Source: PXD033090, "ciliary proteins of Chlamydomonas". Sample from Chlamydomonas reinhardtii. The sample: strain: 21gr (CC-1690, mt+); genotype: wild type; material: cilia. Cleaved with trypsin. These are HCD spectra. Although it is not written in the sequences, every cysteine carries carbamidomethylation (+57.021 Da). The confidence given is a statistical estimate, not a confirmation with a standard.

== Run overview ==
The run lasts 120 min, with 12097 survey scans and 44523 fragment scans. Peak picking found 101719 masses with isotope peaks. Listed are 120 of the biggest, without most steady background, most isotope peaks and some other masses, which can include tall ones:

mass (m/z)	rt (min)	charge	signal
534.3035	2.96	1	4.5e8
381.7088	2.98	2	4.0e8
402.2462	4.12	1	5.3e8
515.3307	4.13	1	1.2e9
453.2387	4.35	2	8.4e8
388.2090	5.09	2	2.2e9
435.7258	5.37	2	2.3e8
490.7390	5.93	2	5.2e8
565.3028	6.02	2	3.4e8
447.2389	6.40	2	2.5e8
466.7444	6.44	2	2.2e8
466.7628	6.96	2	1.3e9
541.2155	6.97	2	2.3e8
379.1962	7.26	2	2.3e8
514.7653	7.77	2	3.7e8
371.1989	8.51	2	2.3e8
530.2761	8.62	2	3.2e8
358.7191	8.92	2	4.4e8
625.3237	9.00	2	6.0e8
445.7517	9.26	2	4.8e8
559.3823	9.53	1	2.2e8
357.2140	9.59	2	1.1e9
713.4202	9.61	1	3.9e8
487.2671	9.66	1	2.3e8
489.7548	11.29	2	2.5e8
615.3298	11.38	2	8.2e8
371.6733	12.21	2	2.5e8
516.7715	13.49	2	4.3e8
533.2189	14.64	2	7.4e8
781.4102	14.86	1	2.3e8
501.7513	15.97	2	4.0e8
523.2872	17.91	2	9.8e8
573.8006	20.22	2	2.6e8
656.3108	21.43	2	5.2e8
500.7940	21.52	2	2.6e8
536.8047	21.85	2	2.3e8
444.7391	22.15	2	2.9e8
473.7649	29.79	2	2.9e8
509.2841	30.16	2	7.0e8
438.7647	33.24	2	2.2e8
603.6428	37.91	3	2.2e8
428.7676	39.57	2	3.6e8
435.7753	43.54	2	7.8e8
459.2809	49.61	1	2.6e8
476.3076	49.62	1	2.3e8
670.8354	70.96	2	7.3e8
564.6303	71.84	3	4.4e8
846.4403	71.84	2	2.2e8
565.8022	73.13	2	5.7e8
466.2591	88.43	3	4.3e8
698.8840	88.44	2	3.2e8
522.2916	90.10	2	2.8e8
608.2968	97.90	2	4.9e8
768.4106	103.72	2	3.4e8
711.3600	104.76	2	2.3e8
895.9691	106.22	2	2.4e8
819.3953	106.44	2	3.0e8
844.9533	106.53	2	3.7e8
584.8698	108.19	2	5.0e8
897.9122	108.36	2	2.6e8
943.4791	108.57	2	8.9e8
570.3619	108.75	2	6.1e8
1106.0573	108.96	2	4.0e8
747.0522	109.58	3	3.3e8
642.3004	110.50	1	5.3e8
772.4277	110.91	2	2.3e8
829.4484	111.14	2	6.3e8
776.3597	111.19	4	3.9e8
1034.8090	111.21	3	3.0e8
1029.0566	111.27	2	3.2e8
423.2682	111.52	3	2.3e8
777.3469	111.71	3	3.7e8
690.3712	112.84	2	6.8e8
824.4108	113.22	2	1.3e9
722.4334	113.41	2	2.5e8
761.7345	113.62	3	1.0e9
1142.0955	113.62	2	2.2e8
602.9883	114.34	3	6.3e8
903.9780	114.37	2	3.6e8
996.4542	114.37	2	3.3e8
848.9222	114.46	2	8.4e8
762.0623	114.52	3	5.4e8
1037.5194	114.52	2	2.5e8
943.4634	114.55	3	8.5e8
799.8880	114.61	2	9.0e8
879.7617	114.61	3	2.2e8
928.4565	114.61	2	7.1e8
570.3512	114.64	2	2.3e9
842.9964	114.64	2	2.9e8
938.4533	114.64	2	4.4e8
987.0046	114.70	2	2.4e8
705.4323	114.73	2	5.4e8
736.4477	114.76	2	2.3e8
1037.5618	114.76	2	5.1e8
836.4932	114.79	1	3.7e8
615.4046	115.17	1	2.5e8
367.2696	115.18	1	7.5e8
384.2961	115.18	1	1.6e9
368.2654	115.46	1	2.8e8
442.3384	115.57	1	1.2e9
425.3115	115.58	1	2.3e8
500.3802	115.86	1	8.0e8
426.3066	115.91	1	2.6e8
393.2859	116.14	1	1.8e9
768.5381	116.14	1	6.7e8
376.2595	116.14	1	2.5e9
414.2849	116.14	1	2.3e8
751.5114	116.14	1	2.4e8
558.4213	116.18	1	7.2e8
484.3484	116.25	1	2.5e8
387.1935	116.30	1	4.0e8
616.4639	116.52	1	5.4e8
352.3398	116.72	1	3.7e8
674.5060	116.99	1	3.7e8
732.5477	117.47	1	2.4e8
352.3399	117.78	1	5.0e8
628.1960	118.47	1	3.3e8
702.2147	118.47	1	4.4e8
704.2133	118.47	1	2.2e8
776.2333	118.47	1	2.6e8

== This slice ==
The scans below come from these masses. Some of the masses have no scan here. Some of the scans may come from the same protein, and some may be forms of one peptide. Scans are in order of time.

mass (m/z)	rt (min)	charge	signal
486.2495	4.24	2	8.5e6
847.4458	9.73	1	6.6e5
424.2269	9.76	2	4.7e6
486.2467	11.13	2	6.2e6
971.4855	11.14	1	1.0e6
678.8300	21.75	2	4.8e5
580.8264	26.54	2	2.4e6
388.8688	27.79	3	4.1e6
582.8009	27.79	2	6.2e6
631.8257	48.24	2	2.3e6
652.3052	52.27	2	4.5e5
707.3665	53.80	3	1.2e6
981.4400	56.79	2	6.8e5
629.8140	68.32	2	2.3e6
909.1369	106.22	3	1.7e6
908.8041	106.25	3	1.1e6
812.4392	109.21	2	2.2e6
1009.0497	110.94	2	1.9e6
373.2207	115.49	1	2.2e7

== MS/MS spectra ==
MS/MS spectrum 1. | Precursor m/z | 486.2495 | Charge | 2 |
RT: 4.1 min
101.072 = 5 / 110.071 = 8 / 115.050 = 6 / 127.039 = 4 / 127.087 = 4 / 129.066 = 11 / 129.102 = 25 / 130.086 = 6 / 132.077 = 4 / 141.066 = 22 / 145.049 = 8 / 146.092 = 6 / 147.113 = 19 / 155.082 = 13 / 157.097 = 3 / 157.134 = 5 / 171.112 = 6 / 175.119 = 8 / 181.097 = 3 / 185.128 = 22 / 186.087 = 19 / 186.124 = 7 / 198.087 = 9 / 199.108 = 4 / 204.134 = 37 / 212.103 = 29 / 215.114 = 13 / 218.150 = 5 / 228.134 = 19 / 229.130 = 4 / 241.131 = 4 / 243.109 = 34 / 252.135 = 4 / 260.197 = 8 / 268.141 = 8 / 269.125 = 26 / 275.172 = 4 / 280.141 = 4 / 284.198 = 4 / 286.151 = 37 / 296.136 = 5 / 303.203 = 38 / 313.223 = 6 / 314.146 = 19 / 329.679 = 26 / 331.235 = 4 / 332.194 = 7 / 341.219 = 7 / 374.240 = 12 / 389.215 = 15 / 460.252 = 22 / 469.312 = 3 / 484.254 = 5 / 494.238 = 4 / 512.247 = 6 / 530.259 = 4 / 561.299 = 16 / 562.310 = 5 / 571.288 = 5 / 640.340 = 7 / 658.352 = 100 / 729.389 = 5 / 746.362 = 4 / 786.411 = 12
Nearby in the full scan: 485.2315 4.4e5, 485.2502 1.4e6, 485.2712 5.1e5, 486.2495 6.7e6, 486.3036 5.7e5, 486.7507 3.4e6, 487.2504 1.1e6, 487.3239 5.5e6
Labelled peaks: 101.07 int. GA-CO; 115.05 b2; 129.07 int. GA; 129.10 y1-H2O; 130.09 y1-NH3; 147.11 y1; 171.11 int. PT-CO; 181.10 int. PT-H2O; 186.09 b3; 199.11 int. PT; 215.11 a4; 218.15 y2; 243.11 b4; 275.17 y3; 286.15 a5; 296.14 b5-H2O; 314.15 b5; 329.68 y8++; 332.19 y4; 389.22 y5; 460.25 y6; 484.25 a7; 494.24 b7-H2O; 512.25 b7; 561.30 y7; 640.34 y8-H2O; 658.35 y8; 729.39 y9; 786.41 y10
Proposed peptides:
1) GGAGAPTAGGGAK: 99%
Source protein: adenylate kinase (CHLRE_12g519950v5, A0A2K3D425)

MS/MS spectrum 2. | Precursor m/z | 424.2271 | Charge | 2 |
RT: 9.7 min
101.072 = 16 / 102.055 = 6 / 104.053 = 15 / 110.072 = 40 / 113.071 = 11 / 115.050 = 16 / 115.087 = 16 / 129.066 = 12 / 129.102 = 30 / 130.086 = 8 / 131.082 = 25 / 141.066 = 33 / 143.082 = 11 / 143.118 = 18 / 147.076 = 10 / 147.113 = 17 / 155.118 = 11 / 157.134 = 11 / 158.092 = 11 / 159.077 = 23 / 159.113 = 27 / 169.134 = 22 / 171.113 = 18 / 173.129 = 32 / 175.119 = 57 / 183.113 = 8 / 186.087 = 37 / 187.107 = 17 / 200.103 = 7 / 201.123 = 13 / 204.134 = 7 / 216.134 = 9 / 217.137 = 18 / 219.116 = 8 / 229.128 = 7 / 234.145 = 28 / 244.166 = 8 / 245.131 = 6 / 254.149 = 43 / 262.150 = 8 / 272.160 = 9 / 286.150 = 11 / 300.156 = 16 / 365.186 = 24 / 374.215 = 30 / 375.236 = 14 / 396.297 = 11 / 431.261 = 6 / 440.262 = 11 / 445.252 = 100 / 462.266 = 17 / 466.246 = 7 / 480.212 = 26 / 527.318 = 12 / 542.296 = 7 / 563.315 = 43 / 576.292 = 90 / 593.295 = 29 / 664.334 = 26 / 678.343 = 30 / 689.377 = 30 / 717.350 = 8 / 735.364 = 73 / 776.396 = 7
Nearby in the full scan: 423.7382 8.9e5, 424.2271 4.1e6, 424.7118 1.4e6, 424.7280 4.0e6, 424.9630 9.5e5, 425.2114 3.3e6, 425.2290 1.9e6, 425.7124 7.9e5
Labelled peaks: 101.07 imm(Q); 104.05 imm(M); 131.08 a2; 141.07 b2-H2O; 158.09 y1-NH3; 159.08 b2; 175.12 y1; 244.17 a3; 254.15 b3-H2O; 272.16 b3; 286.15 y2-NH3; 374.22 y3; 445.25 y4; 576.29 y5; 689.38 y6
Proposed peptides:
1) ASLMAAQR: 99%
Source protein: adenylate kinase (CHLRE_12g519950v5, A0A2K3D425)
Probably co-isolated: GGAALDMSK, 2+, precursor 425.21. Ions: 115.05 b2; 147.11 y1; 186.09 b3; 234.15 y2; 365.19 y3; 480.21 y4; 593.30 y5; 664.33 y6

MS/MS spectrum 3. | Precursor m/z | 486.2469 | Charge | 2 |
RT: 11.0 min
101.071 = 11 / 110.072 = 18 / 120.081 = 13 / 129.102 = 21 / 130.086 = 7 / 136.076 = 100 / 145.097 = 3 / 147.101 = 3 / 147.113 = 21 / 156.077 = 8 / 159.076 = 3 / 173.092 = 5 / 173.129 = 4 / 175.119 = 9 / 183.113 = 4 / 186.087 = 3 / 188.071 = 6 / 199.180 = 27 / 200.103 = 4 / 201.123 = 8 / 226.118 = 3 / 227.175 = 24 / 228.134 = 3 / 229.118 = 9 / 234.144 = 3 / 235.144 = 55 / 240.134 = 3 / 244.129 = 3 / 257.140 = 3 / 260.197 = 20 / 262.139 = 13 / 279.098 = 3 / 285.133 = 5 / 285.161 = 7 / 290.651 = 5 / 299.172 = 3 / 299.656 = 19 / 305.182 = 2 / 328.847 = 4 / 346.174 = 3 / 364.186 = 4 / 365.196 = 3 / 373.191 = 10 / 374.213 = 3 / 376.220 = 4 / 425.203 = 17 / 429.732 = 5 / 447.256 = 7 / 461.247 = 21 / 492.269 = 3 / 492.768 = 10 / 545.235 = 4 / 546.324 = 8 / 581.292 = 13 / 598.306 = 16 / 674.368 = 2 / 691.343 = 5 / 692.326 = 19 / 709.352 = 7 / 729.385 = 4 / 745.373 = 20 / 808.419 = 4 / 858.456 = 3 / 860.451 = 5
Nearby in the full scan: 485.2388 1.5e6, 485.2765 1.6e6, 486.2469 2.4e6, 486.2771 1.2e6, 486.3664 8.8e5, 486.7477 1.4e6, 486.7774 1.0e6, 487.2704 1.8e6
Labelled peaks: 101.07 imm(Q); 129.10 y1-H2O; 130.09 y1-NH3; 136.08 imm(Y); 147.11 y1; 186.09 int. QG; 228.13 int. VQ; 235.14 a2; 244.13 y2-H2O; 262.14 y2; 279.10 int. YD; 346.17 y6-H2O++; 425.20 y3; 581.29 y5; 691.34 y6-H2O; 692.33 y6-NH3; 709.35 y6; 808.42 y7
Proposed peptides:
1) YVQGVYDK: 99%
Source protein: adenylate kinase (CHLRE_12g519950v5, A0A2K3D425)

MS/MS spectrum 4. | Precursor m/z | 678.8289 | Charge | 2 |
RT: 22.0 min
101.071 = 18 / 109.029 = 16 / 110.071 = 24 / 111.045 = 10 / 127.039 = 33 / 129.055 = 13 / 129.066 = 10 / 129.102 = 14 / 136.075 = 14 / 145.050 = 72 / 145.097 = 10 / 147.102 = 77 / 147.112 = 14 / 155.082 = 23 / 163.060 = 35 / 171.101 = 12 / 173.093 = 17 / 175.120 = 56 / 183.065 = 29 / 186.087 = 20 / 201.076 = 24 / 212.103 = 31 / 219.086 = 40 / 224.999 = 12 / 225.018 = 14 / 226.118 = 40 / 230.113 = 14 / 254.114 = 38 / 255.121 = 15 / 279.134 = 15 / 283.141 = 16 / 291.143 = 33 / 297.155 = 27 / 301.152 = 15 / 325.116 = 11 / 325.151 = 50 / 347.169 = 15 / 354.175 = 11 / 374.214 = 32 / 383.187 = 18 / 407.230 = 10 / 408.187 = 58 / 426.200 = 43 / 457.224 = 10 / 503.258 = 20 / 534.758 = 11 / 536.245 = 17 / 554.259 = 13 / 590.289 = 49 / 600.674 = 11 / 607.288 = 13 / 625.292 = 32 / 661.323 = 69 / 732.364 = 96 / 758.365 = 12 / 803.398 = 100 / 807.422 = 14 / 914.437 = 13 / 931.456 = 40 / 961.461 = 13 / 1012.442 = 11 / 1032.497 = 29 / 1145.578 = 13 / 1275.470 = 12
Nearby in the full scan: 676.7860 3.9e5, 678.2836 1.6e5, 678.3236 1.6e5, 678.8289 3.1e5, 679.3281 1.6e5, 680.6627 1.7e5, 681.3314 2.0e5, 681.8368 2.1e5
Labelled peaks: 101.07 imm(Q); 129.07 int. GA; 145.10 int. AT-CO; 155.08 a2; 173.09 int. AT; 175.12 y1; 212.10 int. TQ-H2O; 226.12 a3; 230.11 int. TQ; 254.11 b3; 283.14 int. ATQ-H2O; 297.16 a4; 301.15 int. ATQ; 325.15 b4; 374.21 y4; 408.19 b5-H2O; 426.20 b5; 457.22 y10-H2O++; 503.26 y5; 536.25 b6-H2O; 554.26 b6; 590.29 y6; 607.29 b7-H2O; 625.29 b7; 661.32 y7; 732.36 y8; 803.40 y9; 914.44 y10-NH3; 931.46 y10; 1032.50 y11
Proposed peptides:
1) [Gln->pyro-Glu]-QAAATQAAASEGAAR: 99%
Source protein: adenylate kinase (CHLRE_12g519950v5, A0A2K3D425)

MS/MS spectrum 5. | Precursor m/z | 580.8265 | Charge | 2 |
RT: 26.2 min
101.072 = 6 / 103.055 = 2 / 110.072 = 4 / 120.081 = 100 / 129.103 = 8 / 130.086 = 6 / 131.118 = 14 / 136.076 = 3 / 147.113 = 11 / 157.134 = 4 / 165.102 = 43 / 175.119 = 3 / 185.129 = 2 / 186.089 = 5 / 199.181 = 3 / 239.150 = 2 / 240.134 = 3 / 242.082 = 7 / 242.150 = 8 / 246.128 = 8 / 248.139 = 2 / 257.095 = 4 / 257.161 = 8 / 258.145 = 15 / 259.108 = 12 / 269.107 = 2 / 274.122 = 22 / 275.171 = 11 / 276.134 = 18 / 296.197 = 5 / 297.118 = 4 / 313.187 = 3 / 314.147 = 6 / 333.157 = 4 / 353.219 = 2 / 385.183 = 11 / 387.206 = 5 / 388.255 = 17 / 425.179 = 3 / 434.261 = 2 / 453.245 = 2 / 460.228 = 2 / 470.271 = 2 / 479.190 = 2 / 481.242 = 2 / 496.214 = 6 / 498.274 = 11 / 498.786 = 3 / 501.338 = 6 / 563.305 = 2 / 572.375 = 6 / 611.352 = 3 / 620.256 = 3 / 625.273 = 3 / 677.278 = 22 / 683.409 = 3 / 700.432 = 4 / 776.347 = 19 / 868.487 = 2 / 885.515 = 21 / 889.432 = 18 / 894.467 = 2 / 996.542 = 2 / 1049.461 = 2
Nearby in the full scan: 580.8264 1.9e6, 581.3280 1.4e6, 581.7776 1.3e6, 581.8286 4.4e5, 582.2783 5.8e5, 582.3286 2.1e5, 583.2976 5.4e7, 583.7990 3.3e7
Labelled peaks: 101.07 imm(Q); 120.08 imm(F); 129.10 y1-H2O; 130.09 y1-NH3; 147.11 y1; 157.13 int. AI-CO; 185.13 int. AI; 186.09 int. QG; 242.15 int. IQ; 248.14 a2; 257.16 y2-H2O; 258.15 y2-NH3; 259.11 b2-NH3; 275.17 y2; 276.13 b2; 313.19 int. QAI; 314.15 int. QGQ; 333.16 b3; 385.18 int. GQQA; 388.26 y3; 501.34 y4; 572.38 y5; 683.41 y6-NH3; 700.43 y6; 868.49 y8-NH3; 885.52 y8
Proposed peptides:
1) FQGQQAIIQK: 99%
Source protein: Uncharacterized protein (CHLRE_07g316000v5, A8I6D1)

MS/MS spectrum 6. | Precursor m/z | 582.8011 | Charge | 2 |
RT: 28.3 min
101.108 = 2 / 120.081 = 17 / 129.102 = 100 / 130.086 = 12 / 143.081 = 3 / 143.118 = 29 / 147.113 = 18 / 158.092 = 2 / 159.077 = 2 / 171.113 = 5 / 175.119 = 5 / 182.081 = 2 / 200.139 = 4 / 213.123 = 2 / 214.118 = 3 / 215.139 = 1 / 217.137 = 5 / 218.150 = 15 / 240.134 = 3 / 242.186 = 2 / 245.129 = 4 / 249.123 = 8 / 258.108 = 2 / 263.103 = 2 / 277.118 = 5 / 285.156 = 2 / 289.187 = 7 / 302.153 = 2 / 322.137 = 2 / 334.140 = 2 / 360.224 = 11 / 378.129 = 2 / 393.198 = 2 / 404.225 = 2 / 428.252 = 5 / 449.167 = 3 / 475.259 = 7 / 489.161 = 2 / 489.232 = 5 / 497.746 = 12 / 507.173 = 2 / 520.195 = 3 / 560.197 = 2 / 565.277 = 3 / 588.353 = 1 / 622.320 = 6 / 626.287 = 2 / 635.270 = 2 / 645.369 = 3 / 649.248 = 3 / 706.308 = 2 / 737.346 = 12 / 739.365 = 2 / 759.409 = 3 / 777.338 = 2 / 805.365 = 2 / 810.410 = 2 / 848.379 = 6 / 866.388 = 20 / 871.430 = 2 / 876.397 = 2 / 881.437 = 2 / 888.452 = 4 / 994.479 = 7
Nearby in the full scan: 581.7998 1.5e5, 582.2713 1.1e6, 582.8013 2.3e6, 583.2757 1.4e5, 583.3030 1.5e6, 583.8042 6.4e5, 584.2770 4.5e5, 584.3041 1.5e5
Labelled peaks: 101.11 imm(K); 120.08 imm(F); 129.10 y1-H2O; 130.09 y1-NH3; 143.08 int. AA; 143.12 a2; 147.11 y1; 171.11 b2; 200.14 y2-H2O; 214.12 int. AAA; 218.15 y2; 242.19 int. LK; 258.11 int. DAA; 263.10 int. DF; 289.19 y3; 334.14 int. FDA; 360.22 y4; 378.13 int. DFD; 428.25 b4; 449.17 int. DFDA; 489.23 y9-NH3++; 497.75 y9++; 507.17 int. EDFD; 622.32 y6; 737.35 y7; 805.37 b7; 848.38 y8-H2O; 866.39 y8; 994.48 y9
Proposed peptides:
1) GLKEDFDAAAK: 99%
Source protein: Uncharacterized protein (CHLRE_02g118850v5, A8JGS4)

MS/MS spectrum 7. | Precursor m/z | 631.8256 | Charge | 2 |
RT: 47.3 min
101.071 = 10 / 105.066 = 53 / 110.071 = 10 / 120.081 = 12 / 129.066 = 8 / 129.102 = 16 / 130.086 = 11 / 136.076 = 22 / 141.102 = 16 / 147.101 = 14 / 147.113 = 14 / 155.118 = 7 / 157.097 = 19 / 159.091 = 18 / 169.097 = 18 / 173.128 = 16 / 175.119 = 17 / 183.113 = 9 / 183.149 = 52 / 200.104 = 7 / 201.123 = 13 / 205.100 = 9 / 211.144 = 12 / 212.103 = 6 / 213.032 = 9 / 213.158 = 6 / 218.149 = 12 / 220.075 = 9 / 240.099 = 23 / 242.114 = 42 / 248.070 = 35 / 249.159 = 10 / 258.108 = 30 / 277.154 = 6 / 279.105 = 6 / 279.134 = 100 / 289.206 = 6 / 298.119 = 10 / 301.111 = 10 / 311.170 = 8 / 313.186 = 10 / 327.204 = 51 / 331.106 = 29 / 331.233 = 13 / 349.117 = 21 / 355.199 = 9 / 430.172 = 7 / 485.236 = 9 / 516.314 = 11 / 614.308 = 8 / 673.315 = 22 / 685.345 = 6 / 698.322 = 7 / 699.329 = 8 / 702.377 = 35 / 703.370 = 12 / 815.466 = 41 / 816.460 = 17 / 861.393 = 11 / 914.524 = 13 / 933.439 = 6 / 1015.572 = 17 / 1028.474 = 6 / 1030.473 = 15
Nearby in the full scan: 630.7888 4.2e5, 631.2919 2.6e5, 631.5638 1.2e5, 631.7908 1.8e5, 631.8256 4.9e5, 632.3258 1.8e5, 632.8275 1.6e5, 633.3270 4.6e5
Labelled peaks: 129.10 y1-H2O; 130.09 y1-NH3; 147.11 y1; 201.12 y2-NH3; 218.15 y2; 220.08 a2; 248.07 b2; 301.11 int. ADN; 331.11 b3-H2O; 331.23 y3; 349.12 b3; 430.17 b4-H2O; 516.31 y5; 685.35 y7-NH3; 702.38 y7; 815.47 y8; 914.52 y9; 1015.57 y10; 1028.47 b10-NH3
Proposed peptides:
1) SCTVLADNALAK: 99%
Source protein: adenylate kinase (CHLRE_12g519950v5, A0A2K3D425)

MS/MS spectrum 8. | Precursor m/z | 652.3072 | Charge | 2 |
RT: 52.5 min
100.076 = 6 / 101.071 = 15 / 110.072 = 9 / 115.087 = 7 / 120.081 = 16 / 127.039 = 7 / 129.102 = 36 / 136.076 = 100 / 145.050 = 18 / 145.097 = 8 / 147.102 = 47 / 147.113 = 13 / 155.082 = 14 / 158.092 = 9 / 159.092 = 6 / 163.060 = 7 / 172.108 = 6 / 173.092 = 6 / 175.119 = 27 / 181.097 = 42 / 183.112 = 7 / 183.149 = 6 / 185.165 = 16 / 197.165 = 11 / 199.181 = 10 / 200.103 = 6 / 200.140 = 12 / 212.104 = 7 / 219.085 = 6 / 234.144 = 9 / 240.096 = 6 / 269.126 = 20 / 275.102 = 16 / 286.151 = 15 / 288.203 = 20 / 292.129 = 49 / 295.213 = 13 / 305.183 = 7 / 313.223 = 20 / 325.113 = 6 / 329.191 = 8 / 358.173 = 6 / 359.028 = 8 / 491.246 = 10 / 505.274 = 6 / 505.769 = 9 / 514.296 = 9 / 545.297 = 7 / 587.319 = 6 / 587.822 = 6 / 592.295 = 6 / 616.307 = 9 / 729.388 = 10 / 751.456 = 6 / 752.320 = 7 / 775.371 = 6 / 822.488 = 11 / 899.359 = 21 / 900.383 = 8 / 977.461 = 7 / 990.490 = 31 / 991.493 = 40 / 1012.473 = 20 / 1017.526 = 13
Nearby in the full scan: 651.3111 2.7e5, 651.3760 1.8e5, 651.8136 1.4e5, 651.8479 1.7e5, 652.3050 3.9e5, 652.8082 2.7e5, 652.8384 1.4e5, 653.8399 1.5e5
Labelled peaks: 101.07 imm(Q); 120.08 imm(F); 129.10 y1-H2O; 136.08 imm(Y); 147.11 y1; 234.14 y2; 275.10 b2-NH3; 292.13 b2; 305.18 y3; 491.25 y5; 592.30 y6; 752.32 y7; 1012.47 y9
Proposed peptides:
1) YQIFCTGEASK: 99%
Source protein: PAS domain-containing protein (CHLRE_13g586700v5, A0A2K3D0S4)

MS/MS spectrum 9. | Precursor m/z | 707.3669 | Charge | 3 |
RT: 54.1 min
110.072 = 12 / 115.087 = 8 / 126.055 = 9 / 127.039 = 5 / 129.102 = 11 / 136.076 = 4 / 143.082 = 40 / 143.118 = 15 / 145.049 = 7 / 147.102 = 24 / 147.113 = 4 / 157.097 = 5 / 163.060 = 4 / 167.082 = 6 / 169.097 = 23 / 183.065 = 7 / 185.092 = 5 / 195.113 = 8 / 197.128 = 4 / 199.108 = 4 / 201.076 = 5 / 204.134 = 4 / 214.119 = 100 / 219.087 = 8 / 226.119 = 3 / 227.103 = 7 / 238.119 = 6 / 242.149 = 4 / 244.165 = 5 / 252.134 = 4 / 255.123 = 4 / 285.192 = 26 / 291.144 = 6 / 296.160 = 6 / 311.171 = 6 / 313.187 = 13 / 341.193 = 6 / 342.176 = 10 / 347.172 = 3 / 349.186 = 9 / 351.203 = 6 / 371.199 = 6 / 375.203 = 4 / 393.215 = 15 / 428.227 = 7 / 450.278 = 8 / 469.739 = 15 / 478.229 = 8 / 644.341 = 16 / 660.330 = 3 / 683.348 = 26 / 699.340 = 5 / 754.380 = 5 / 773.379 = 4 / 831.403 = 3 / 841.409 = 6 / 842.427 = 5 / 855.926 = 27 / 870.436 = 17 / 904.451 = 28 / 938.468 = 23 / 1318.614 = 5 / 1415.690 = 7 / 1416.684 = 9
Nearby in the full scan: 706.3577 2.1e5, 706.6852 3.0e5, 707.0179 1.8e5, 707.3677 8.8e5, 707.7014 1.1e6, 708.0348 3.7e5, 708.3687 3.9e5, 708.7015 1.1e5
Labelled peaks: 110.07 imm(H); 115.09 a2; 129.10 y1-H2O; 143.08 b2; 147.11 y1; 157.10 int. PS-CO; 167.08 int. PS-H2O; 169.10 int. AP; 185.09 int. PS; 195.11 int. PP; 197.13 int. VP; 199.11 int. PT; 204.13 y2; 214.12 b3; 227.10 int. PE; 242.15 int. AAV; 252.13 int. PPG; 285.19 a4; 296.16 int. PPT; 313.19 b4; 341.19 y3; 342.18 y7++; 349.19 int. PPGP; 393.22 int. PPPT; 428.23 y4; 469.74 y10++; 478.23 int. PPGPE; 683.35 y7; 699.34 y15-H2O++; 754.38 y8; 841.41 y9; 855.93 y18++; 904.45 y19++; 938.47 y10; 1415.69 y15; 1416.68 y15 M+1
Proposed peptides:
1) AAAVPPPTPPGPEPSAPSASHGK: 99%
Source protein: adenylate kinase (CHLRE_12g519950v5, A0A2K3D425)

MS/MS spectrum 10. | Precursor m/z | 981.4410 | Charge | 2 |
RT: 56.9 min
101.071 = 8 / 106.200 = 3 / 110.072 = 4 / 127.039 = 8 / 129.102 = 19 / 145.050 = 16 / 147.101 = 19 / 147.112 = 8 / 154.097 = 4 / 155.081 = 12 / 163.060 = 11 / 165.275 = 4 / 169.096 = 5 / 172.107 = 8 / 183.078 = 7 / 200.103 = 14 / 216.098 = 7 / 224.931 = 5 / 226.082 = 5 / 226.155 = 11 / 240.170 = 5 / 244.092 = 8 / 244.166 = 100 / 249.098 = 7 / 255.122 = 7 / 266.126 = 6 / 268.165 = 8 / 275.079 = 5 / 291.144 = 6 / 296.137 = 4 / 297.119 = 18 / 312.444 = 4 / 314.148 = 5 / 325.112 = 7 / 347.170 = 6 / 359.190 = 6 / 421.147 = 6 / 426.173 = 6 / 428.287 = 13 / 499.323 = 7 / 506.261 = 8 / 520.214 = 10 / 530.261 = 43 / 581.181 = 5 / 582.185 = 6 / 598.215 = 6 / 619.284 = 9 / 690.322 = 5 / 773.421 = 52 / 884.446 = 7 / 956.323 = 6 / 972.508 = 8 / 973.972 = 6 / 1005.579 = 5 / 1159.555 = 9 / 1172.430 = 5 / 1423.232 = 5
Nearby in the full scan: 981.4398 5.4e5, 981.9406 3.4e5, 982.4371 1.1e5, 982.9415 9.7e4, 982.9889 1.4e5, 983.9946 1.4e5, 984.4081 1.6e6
Labelled peaks: 101.07 a1; 129.10 y1-H2O; 147.11 y1; 155.08 int. PG; 172.11 a2; 183.08 b2-NH3; 200.10 b2; 216.10 int. NT; 226.08 int. NE-H2O; 226.16 y2-H2O; 244.09 int. NE; 244.17 y2; 268.17 int. PGI; 275.08 int. CN; 296.14 b3-H2O; 297.12 b3-NH3; 314.15 b3; 359.19 y3; 506.26 y4; 530.26 int. PGIFD; 598.22 b6-NH3; 773.42 y7; 884.45 y8-NH3; 972.51 y9; 1172.43 b11-NH3
Proposed peptides:
1) QANEGDCNTAQPGIFDPK: 90%
Source protein: Uncharacterized protein (CHLRE_02g118850v5, A8JGS4)

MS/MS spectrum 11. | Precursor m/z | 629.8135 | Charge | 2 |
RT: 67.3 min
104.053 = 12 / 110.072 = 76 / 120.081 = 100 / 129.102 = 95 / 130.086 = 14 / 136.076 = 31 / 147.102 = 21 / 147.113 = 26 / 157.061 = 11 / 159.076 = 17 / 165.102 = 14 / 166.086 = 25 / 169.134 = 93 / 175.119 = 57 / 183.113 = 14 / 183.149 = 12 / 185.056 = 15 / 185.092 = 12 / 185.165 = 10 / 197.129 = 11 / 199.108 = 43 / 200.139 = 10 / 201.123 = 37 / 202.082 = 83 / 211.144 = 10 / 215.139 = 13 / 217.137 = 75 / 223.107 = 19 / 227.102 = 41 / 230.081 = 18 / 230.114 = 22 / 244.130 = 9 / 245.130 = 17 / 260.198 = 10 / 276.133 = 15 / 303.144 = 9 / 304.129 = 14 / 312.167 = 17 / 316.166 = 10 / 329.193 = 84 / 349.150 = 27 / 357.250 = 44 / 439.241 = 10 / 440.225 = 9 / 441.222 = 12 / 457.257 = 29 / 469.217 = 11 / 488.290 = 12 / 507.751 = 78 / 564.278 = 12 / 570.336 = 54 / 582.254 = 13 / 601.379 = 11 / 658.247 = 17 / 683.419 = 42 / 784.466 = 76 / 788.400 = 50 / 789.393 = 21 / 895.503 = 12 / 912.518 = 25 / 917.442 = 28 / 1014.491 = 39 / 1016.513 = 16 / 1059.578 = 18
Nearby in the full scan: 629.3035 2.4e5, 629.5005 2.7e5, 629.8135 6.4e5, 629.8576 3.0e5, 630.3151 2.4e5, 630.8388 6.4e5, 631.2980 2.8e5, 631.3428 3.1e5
Labelled peaks: 104.05 imm(M); 129.10 y1-H2O; 130.09 y1-NH3; 147.11 y1; 217.14 a2; 245.13 b2; 260.20 y2; 357.25 y3; 488.29 y4; 507.75 y9++; 658.25 int. PEGENM; 788.40 y7; 917.44 y8; 1014.49 y9
Proposed peptides:
1) LMPEGENMPLK: 99%
Source protein: Uncharacterized protein (CHLRE_07g316000v5, A8I6D1)

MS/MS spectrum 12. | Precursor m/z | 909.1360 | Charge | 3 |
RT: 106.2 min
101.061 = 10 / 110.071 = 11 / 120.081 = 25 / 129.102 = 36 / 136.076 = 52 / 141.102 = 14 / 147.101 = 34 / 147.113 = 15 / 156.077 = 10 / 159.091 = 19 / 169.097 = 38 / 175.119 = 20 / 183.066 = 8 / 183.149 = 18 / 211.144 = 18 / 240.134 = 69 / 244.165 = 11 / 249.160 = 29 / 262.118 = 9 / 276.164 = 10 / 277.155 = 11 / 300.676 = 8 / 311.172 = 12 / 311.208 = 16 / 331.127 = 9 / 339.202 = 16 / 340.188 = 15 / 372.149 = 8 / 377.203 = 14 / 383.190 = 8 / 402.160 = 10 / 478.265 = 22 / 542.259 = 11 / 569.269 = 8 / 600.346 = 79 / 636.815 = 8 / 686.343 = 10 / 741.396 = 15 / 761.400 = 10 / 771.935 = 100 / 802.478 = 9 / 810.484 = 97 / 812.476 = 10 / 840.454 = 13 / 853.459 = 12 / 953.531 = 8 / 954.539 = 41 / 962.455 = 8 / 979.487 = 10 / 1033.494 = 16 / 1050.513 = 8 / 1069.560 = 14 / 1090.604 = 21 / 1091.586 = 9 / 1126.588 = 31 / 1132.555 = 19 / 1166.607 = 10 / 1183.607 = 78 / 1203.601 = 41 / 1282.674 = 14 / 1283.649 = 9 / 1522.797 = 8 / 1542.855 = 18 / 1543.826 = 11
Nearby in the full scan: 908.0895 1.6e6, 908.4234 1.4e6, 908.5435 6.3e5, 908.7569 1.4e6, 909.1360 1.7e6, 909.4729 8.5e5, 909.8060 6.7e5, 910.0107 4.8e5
Labelled peaks: 136.08 imm(Y); 141.10 int. AP-CO; 169.10 int. AP; 175.12 y1; 183.15 int. PL-CO; 211.14 int. PL; 240.13 int. APA; 276.16 y2; 300.68 y6++; 311.17 int. APAA; 339.20 int. AVAP; 600.35 y6; 686.34 b15++; 761.40 y17++; 810.48 y8; 954.54 y10; 962.46 b10; 1033.49 b11; 1069.56 y11; 1126.59 y12; 1132.56 b12; 1183.61 y13; 1203.60 b13; 1282.67 y14
Proposed peptides:
1) YKAEVAN[Deamidated]GGAAVAPAAVGGDGSPLPGAVTR selected as M+1: 90%
Source protein: adenylate kinase (CHLRE_12g519950v5, A0A2K3D425)

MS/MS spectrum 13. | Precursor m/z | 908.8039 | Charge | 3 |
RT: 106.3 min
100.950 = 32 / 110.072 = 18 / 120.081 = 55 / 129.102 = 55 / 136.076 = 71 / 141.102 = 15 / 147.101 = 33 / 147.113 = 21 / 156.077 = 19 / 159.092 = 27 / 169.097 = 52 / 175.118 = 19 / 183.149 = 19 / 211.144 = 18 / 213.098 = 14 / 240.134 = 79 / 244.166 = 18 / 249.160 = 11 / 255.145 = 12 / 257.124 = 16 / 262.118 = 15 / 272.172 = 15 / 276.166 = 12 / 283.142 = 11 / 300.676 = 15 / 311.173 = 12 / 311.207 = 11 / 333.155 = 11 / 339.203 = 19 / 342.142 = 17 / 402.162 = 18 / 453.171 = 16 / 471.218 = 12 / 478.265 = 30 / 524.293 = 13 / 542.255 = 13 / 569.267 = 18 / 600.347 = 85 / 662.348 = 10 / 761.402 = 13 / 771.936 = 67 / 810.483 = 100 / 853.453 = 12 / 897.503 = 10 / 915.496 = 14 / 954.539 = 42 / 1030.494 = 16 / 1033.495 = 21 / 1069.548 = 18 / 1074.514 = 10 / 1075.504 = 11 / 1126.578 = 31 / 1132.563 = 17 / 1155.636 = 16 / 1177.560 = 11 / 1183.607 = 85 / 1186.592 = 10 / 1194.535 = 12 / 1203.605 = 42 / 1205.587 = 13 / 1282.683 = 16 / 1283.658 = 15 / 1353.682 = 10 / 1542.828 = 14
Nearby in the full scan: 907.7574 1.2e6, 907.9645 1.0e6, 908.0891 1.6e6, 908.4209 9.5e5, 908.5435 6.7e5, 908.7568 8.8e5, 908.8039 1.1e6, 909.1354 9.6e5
Labelled peaks: 136.08 imm(Y); 175.12 y1; 240.13 int. APA; 257.12 int. GGAA; 276.17 y2; 300.68 y6++; 311.17 int. APAA; 339.20 int. AVAP; 600.35 y6; 662.35 b6; 761.40 y17++; 810.48 y8; 897.50 y9; 954.54 y10; 1033.50 b11; 1069.55 y11; 1126.58 y12; 1132.56 b12; 1183.61 y13; 1203.61 b13; 1282.68 y14; 1353.68 b15-H2O
Proposed peptides:
1) YKAEVAN[Deamidated]GGAAVAPAAVGGDGSPLPGAVTR: 80%
Source protein: adenylate kinase (CHLRE_12g519950v5, A0A2K3D425), if the peptide is right

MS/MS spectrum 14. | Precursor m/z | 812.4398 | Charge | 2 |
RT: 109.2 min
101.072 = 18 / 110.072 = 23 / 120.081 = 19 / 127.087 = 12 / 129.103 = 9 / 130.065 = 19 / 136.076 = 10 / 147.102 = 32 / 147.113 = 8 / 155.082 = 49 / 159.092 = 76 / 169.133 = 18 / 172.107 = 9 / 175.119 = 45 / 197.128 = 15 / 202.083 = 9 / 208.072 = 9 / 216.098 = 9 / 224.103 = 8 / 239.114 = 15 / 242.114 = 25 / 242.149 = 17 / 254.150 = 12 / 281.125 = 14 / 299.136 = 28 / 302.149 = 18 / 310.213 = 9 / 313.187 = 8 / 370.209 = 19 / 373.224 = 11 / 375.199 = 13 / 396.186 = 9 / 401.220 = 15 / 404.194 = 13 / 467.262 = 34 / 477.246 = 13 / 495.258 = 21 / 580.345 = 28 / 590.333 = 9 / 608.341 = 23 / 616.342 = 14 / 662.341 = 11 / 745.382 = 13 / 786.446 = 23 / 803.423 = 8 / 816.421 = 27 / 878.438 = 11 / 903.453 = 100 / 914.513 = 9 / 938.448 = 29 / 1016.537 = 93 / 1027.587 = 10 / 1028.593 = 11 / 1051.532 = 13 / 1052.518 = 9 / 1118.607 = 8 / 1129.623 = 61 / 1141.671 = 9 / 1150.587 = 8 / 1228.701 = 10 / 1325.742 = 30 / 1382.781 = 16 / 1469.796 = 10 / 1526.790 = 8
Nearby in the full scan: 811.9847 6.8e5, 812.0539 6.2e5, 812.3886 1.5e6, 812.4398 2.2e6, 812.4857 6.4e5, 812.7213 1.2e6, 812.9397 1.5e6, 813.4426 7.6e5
Labelled peaks: 101.07 imm(Q); 127.09 a2; 155.08 b2; 169.13 int. PV-CO; 175.12 y1; 197.13 int. PV; 202.08 int. GSG; 224.10 b3-H2O; 242.11 b3; 242.15 int. QL; 254.15 int. GPV; 281.13 b4-H2O; 299.14 b4; 310.21 int. PVL; 313.19 int. QLA; 375.20 y3; 396.19 b5; 467.26 a6; 477.25 b6-H2O; 495.26 b6; 580.35 a7; 590.33 b7-H2O; 608.34 b7; 616.34 y5; 745.38 y6; 816.42 y7; 903.45 y8; 1016.54 y9; 1129.62 y10; 1228.70 y11; 1325.74 y12; 1469.80 y14
Proposed peptides:
1) PGSGPVLLSAEQLAER: 99%
Source protein: adenylate kinase (CHLRE_12g519950v5, A0A2K3D425)

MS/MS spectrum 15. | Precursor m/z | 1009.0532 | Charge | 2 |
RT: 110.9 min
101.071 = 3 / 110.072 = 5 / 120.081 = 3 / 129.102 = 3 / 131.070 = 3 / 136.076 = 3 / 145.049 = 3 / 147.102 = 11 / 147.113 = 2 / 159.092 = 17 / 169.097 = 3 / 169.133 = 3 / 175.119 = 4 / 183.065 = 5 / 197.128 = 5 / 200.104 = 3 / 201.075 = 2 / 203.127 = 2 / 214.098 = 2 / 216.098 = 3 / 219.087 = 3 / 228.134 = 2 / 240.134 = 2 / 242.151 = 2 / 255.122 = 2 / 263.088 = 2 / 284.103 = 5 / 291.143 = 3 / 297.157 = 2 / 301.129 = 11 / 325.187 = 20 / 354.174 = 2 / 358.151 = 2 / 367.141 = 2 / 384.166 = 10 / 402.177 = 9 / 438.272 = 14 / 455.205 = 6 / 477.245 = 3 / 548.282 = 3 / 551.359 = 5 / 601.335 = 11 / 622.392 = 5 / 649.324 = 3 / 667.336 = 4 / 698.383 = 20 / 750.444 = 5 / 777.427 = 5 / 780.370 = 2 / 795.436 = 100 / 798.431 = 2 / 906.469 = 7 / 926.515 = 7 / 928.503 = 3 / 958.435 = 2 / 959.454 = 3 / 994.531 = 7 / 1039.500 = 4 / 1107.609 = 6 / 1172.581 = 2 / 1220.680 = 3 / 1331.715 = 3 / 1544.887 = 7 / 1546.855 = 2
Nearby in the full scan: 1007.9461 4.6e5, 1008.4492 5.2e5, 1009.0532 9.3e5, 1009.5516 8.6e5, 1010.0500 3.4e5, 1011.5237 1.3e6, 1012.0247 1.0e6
Labelled peaks: 101.07 imm(Q); 129.10 y1-H2O; 147.11 y1; 159.09 imm(W); 169.10 int. AP; 169.13 int. PV-CO; 197.13 int. PV; 200.10 int. AQ; 216.10 int. NT; 228.13 int. VQ; 242.15 int. QL; 284.10 b2-NH3; 297.16 int. AQP; 301.13 b2; 325.19 int. PVQ; 354.17 int. PGGAA; 384.17 b3-H2O; 402.18 b3; 438.27 int. PVQL; 455.21 b4-H2O; 477.25 int. PPPGGA; 551.36 int. PVQLI; 601.34 y7; 622.39 int. PVQLIA; 698.38 y8; 777.43 y9-H2O; 780.37 b7-NH3; 795.44 y9; 906.47 y10-NH3; 994.53 y11; 1107.61 y12; 1544.89 y16
Proposed peptides:
1) WNTAPVQLIAQPPPGGAATK: 99%
Source protein: adenylate kinase (CHLRE_12g519950v5, A0A2K3D425)

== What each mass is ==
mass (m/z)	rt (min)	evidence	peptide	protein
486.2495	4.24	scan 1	GGAGAPTAGGGAK	adenylate kinase (A0A2K3D425)
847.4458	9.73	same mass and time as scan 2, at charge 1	ASLMAAQR	adenylate kinase (A0A2K3D425)
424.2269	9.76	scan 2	ASLMAAQR	adenylate kinase (A0A2K3D425)
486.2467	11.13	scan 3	YVQGVYDK	adenylate kinase (A0A2K3D425)
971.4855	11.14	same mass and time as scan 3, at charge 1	YVQGVYDK	adenylate kinase (A0A2K3D425)
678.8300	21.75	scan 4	[Gln->pyro-Glu]-QAAATQAAASEGAAR	adenylate kinase (A0A2K3D425)
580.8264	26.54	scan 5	FQGQQAIIQK	Uncharacterized protein (A8I6D1)
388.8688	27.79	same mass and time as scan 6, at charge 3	GLKEDFDAAAK	Uncharacterized protein (A8JGS4)
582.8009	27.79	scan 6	GLKEDFDAAAK	Uncharacterized protein (A8JGS4)
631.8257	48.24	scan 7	SCTVLADNALAK	adenylate kinase (A0A2K3D425)
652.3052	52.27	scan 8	YQIFCTGEASK	PAS domain-containing protein (A0A2K3D0S4)
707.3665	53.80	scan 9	AAAVPPPTPPGPEPSAPSASHGK	adenylate kinase (A0A2K3D425)
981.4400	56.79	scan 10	QANEGDCNTAQPGIFDPK	Uncharacterized protein (A8JGS4)
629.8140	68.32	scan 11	LMPEGENMPLK	Uncharacterized protein (A8I6D1)
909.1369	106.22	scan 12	YKAEVAN[Deamidated]GGAAVAPAAVGGDGSPLPGAVTR selected as M+1	adenylate kinase (A0A2K3D425)
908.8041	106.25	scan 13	YKAEVAN[Deamidated]GGAAVAPAAVGGDGSPLPGAVTR (uncertain)	adenylate kinase (A0A2K3D425), if the peptide is right
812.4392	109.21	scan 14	PGSGPVLLSAEQLAER	adenylate kinase (A0A2K3D425)
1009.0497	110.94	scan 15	WNTAPVQLIAQPPPGGAATK	adenylate kinase (A0A2K3D425)
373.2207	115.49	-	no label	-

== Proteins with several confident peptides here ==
- Scans 1, 2, 3, 4, 7, 9, 12, 14 and 15: 9 peptides of adenylate kinase (CHLRE_12g519950v5, A0A2K3D425). These scans cover residues 2297-2336, 2339-2351, 2368-2397, 2422-2452, 2483-2490 and 2505-2527 of its 2540 residues. Scan 13 may belong here too.
- Scans 5 and 11: 2 peptides of Uncharacterized protein (CHLRE_07g316000v5, A8I6D1). These scans cover residues 43-52 and 86-96 of its 123 residues.
- Scans 6 and 10: 2 peptides of Uncharacterized protein (CHLRE_02g118850v5, A8JGS4). These scans cover residues 2-12 and 36-53 of its 90 residues.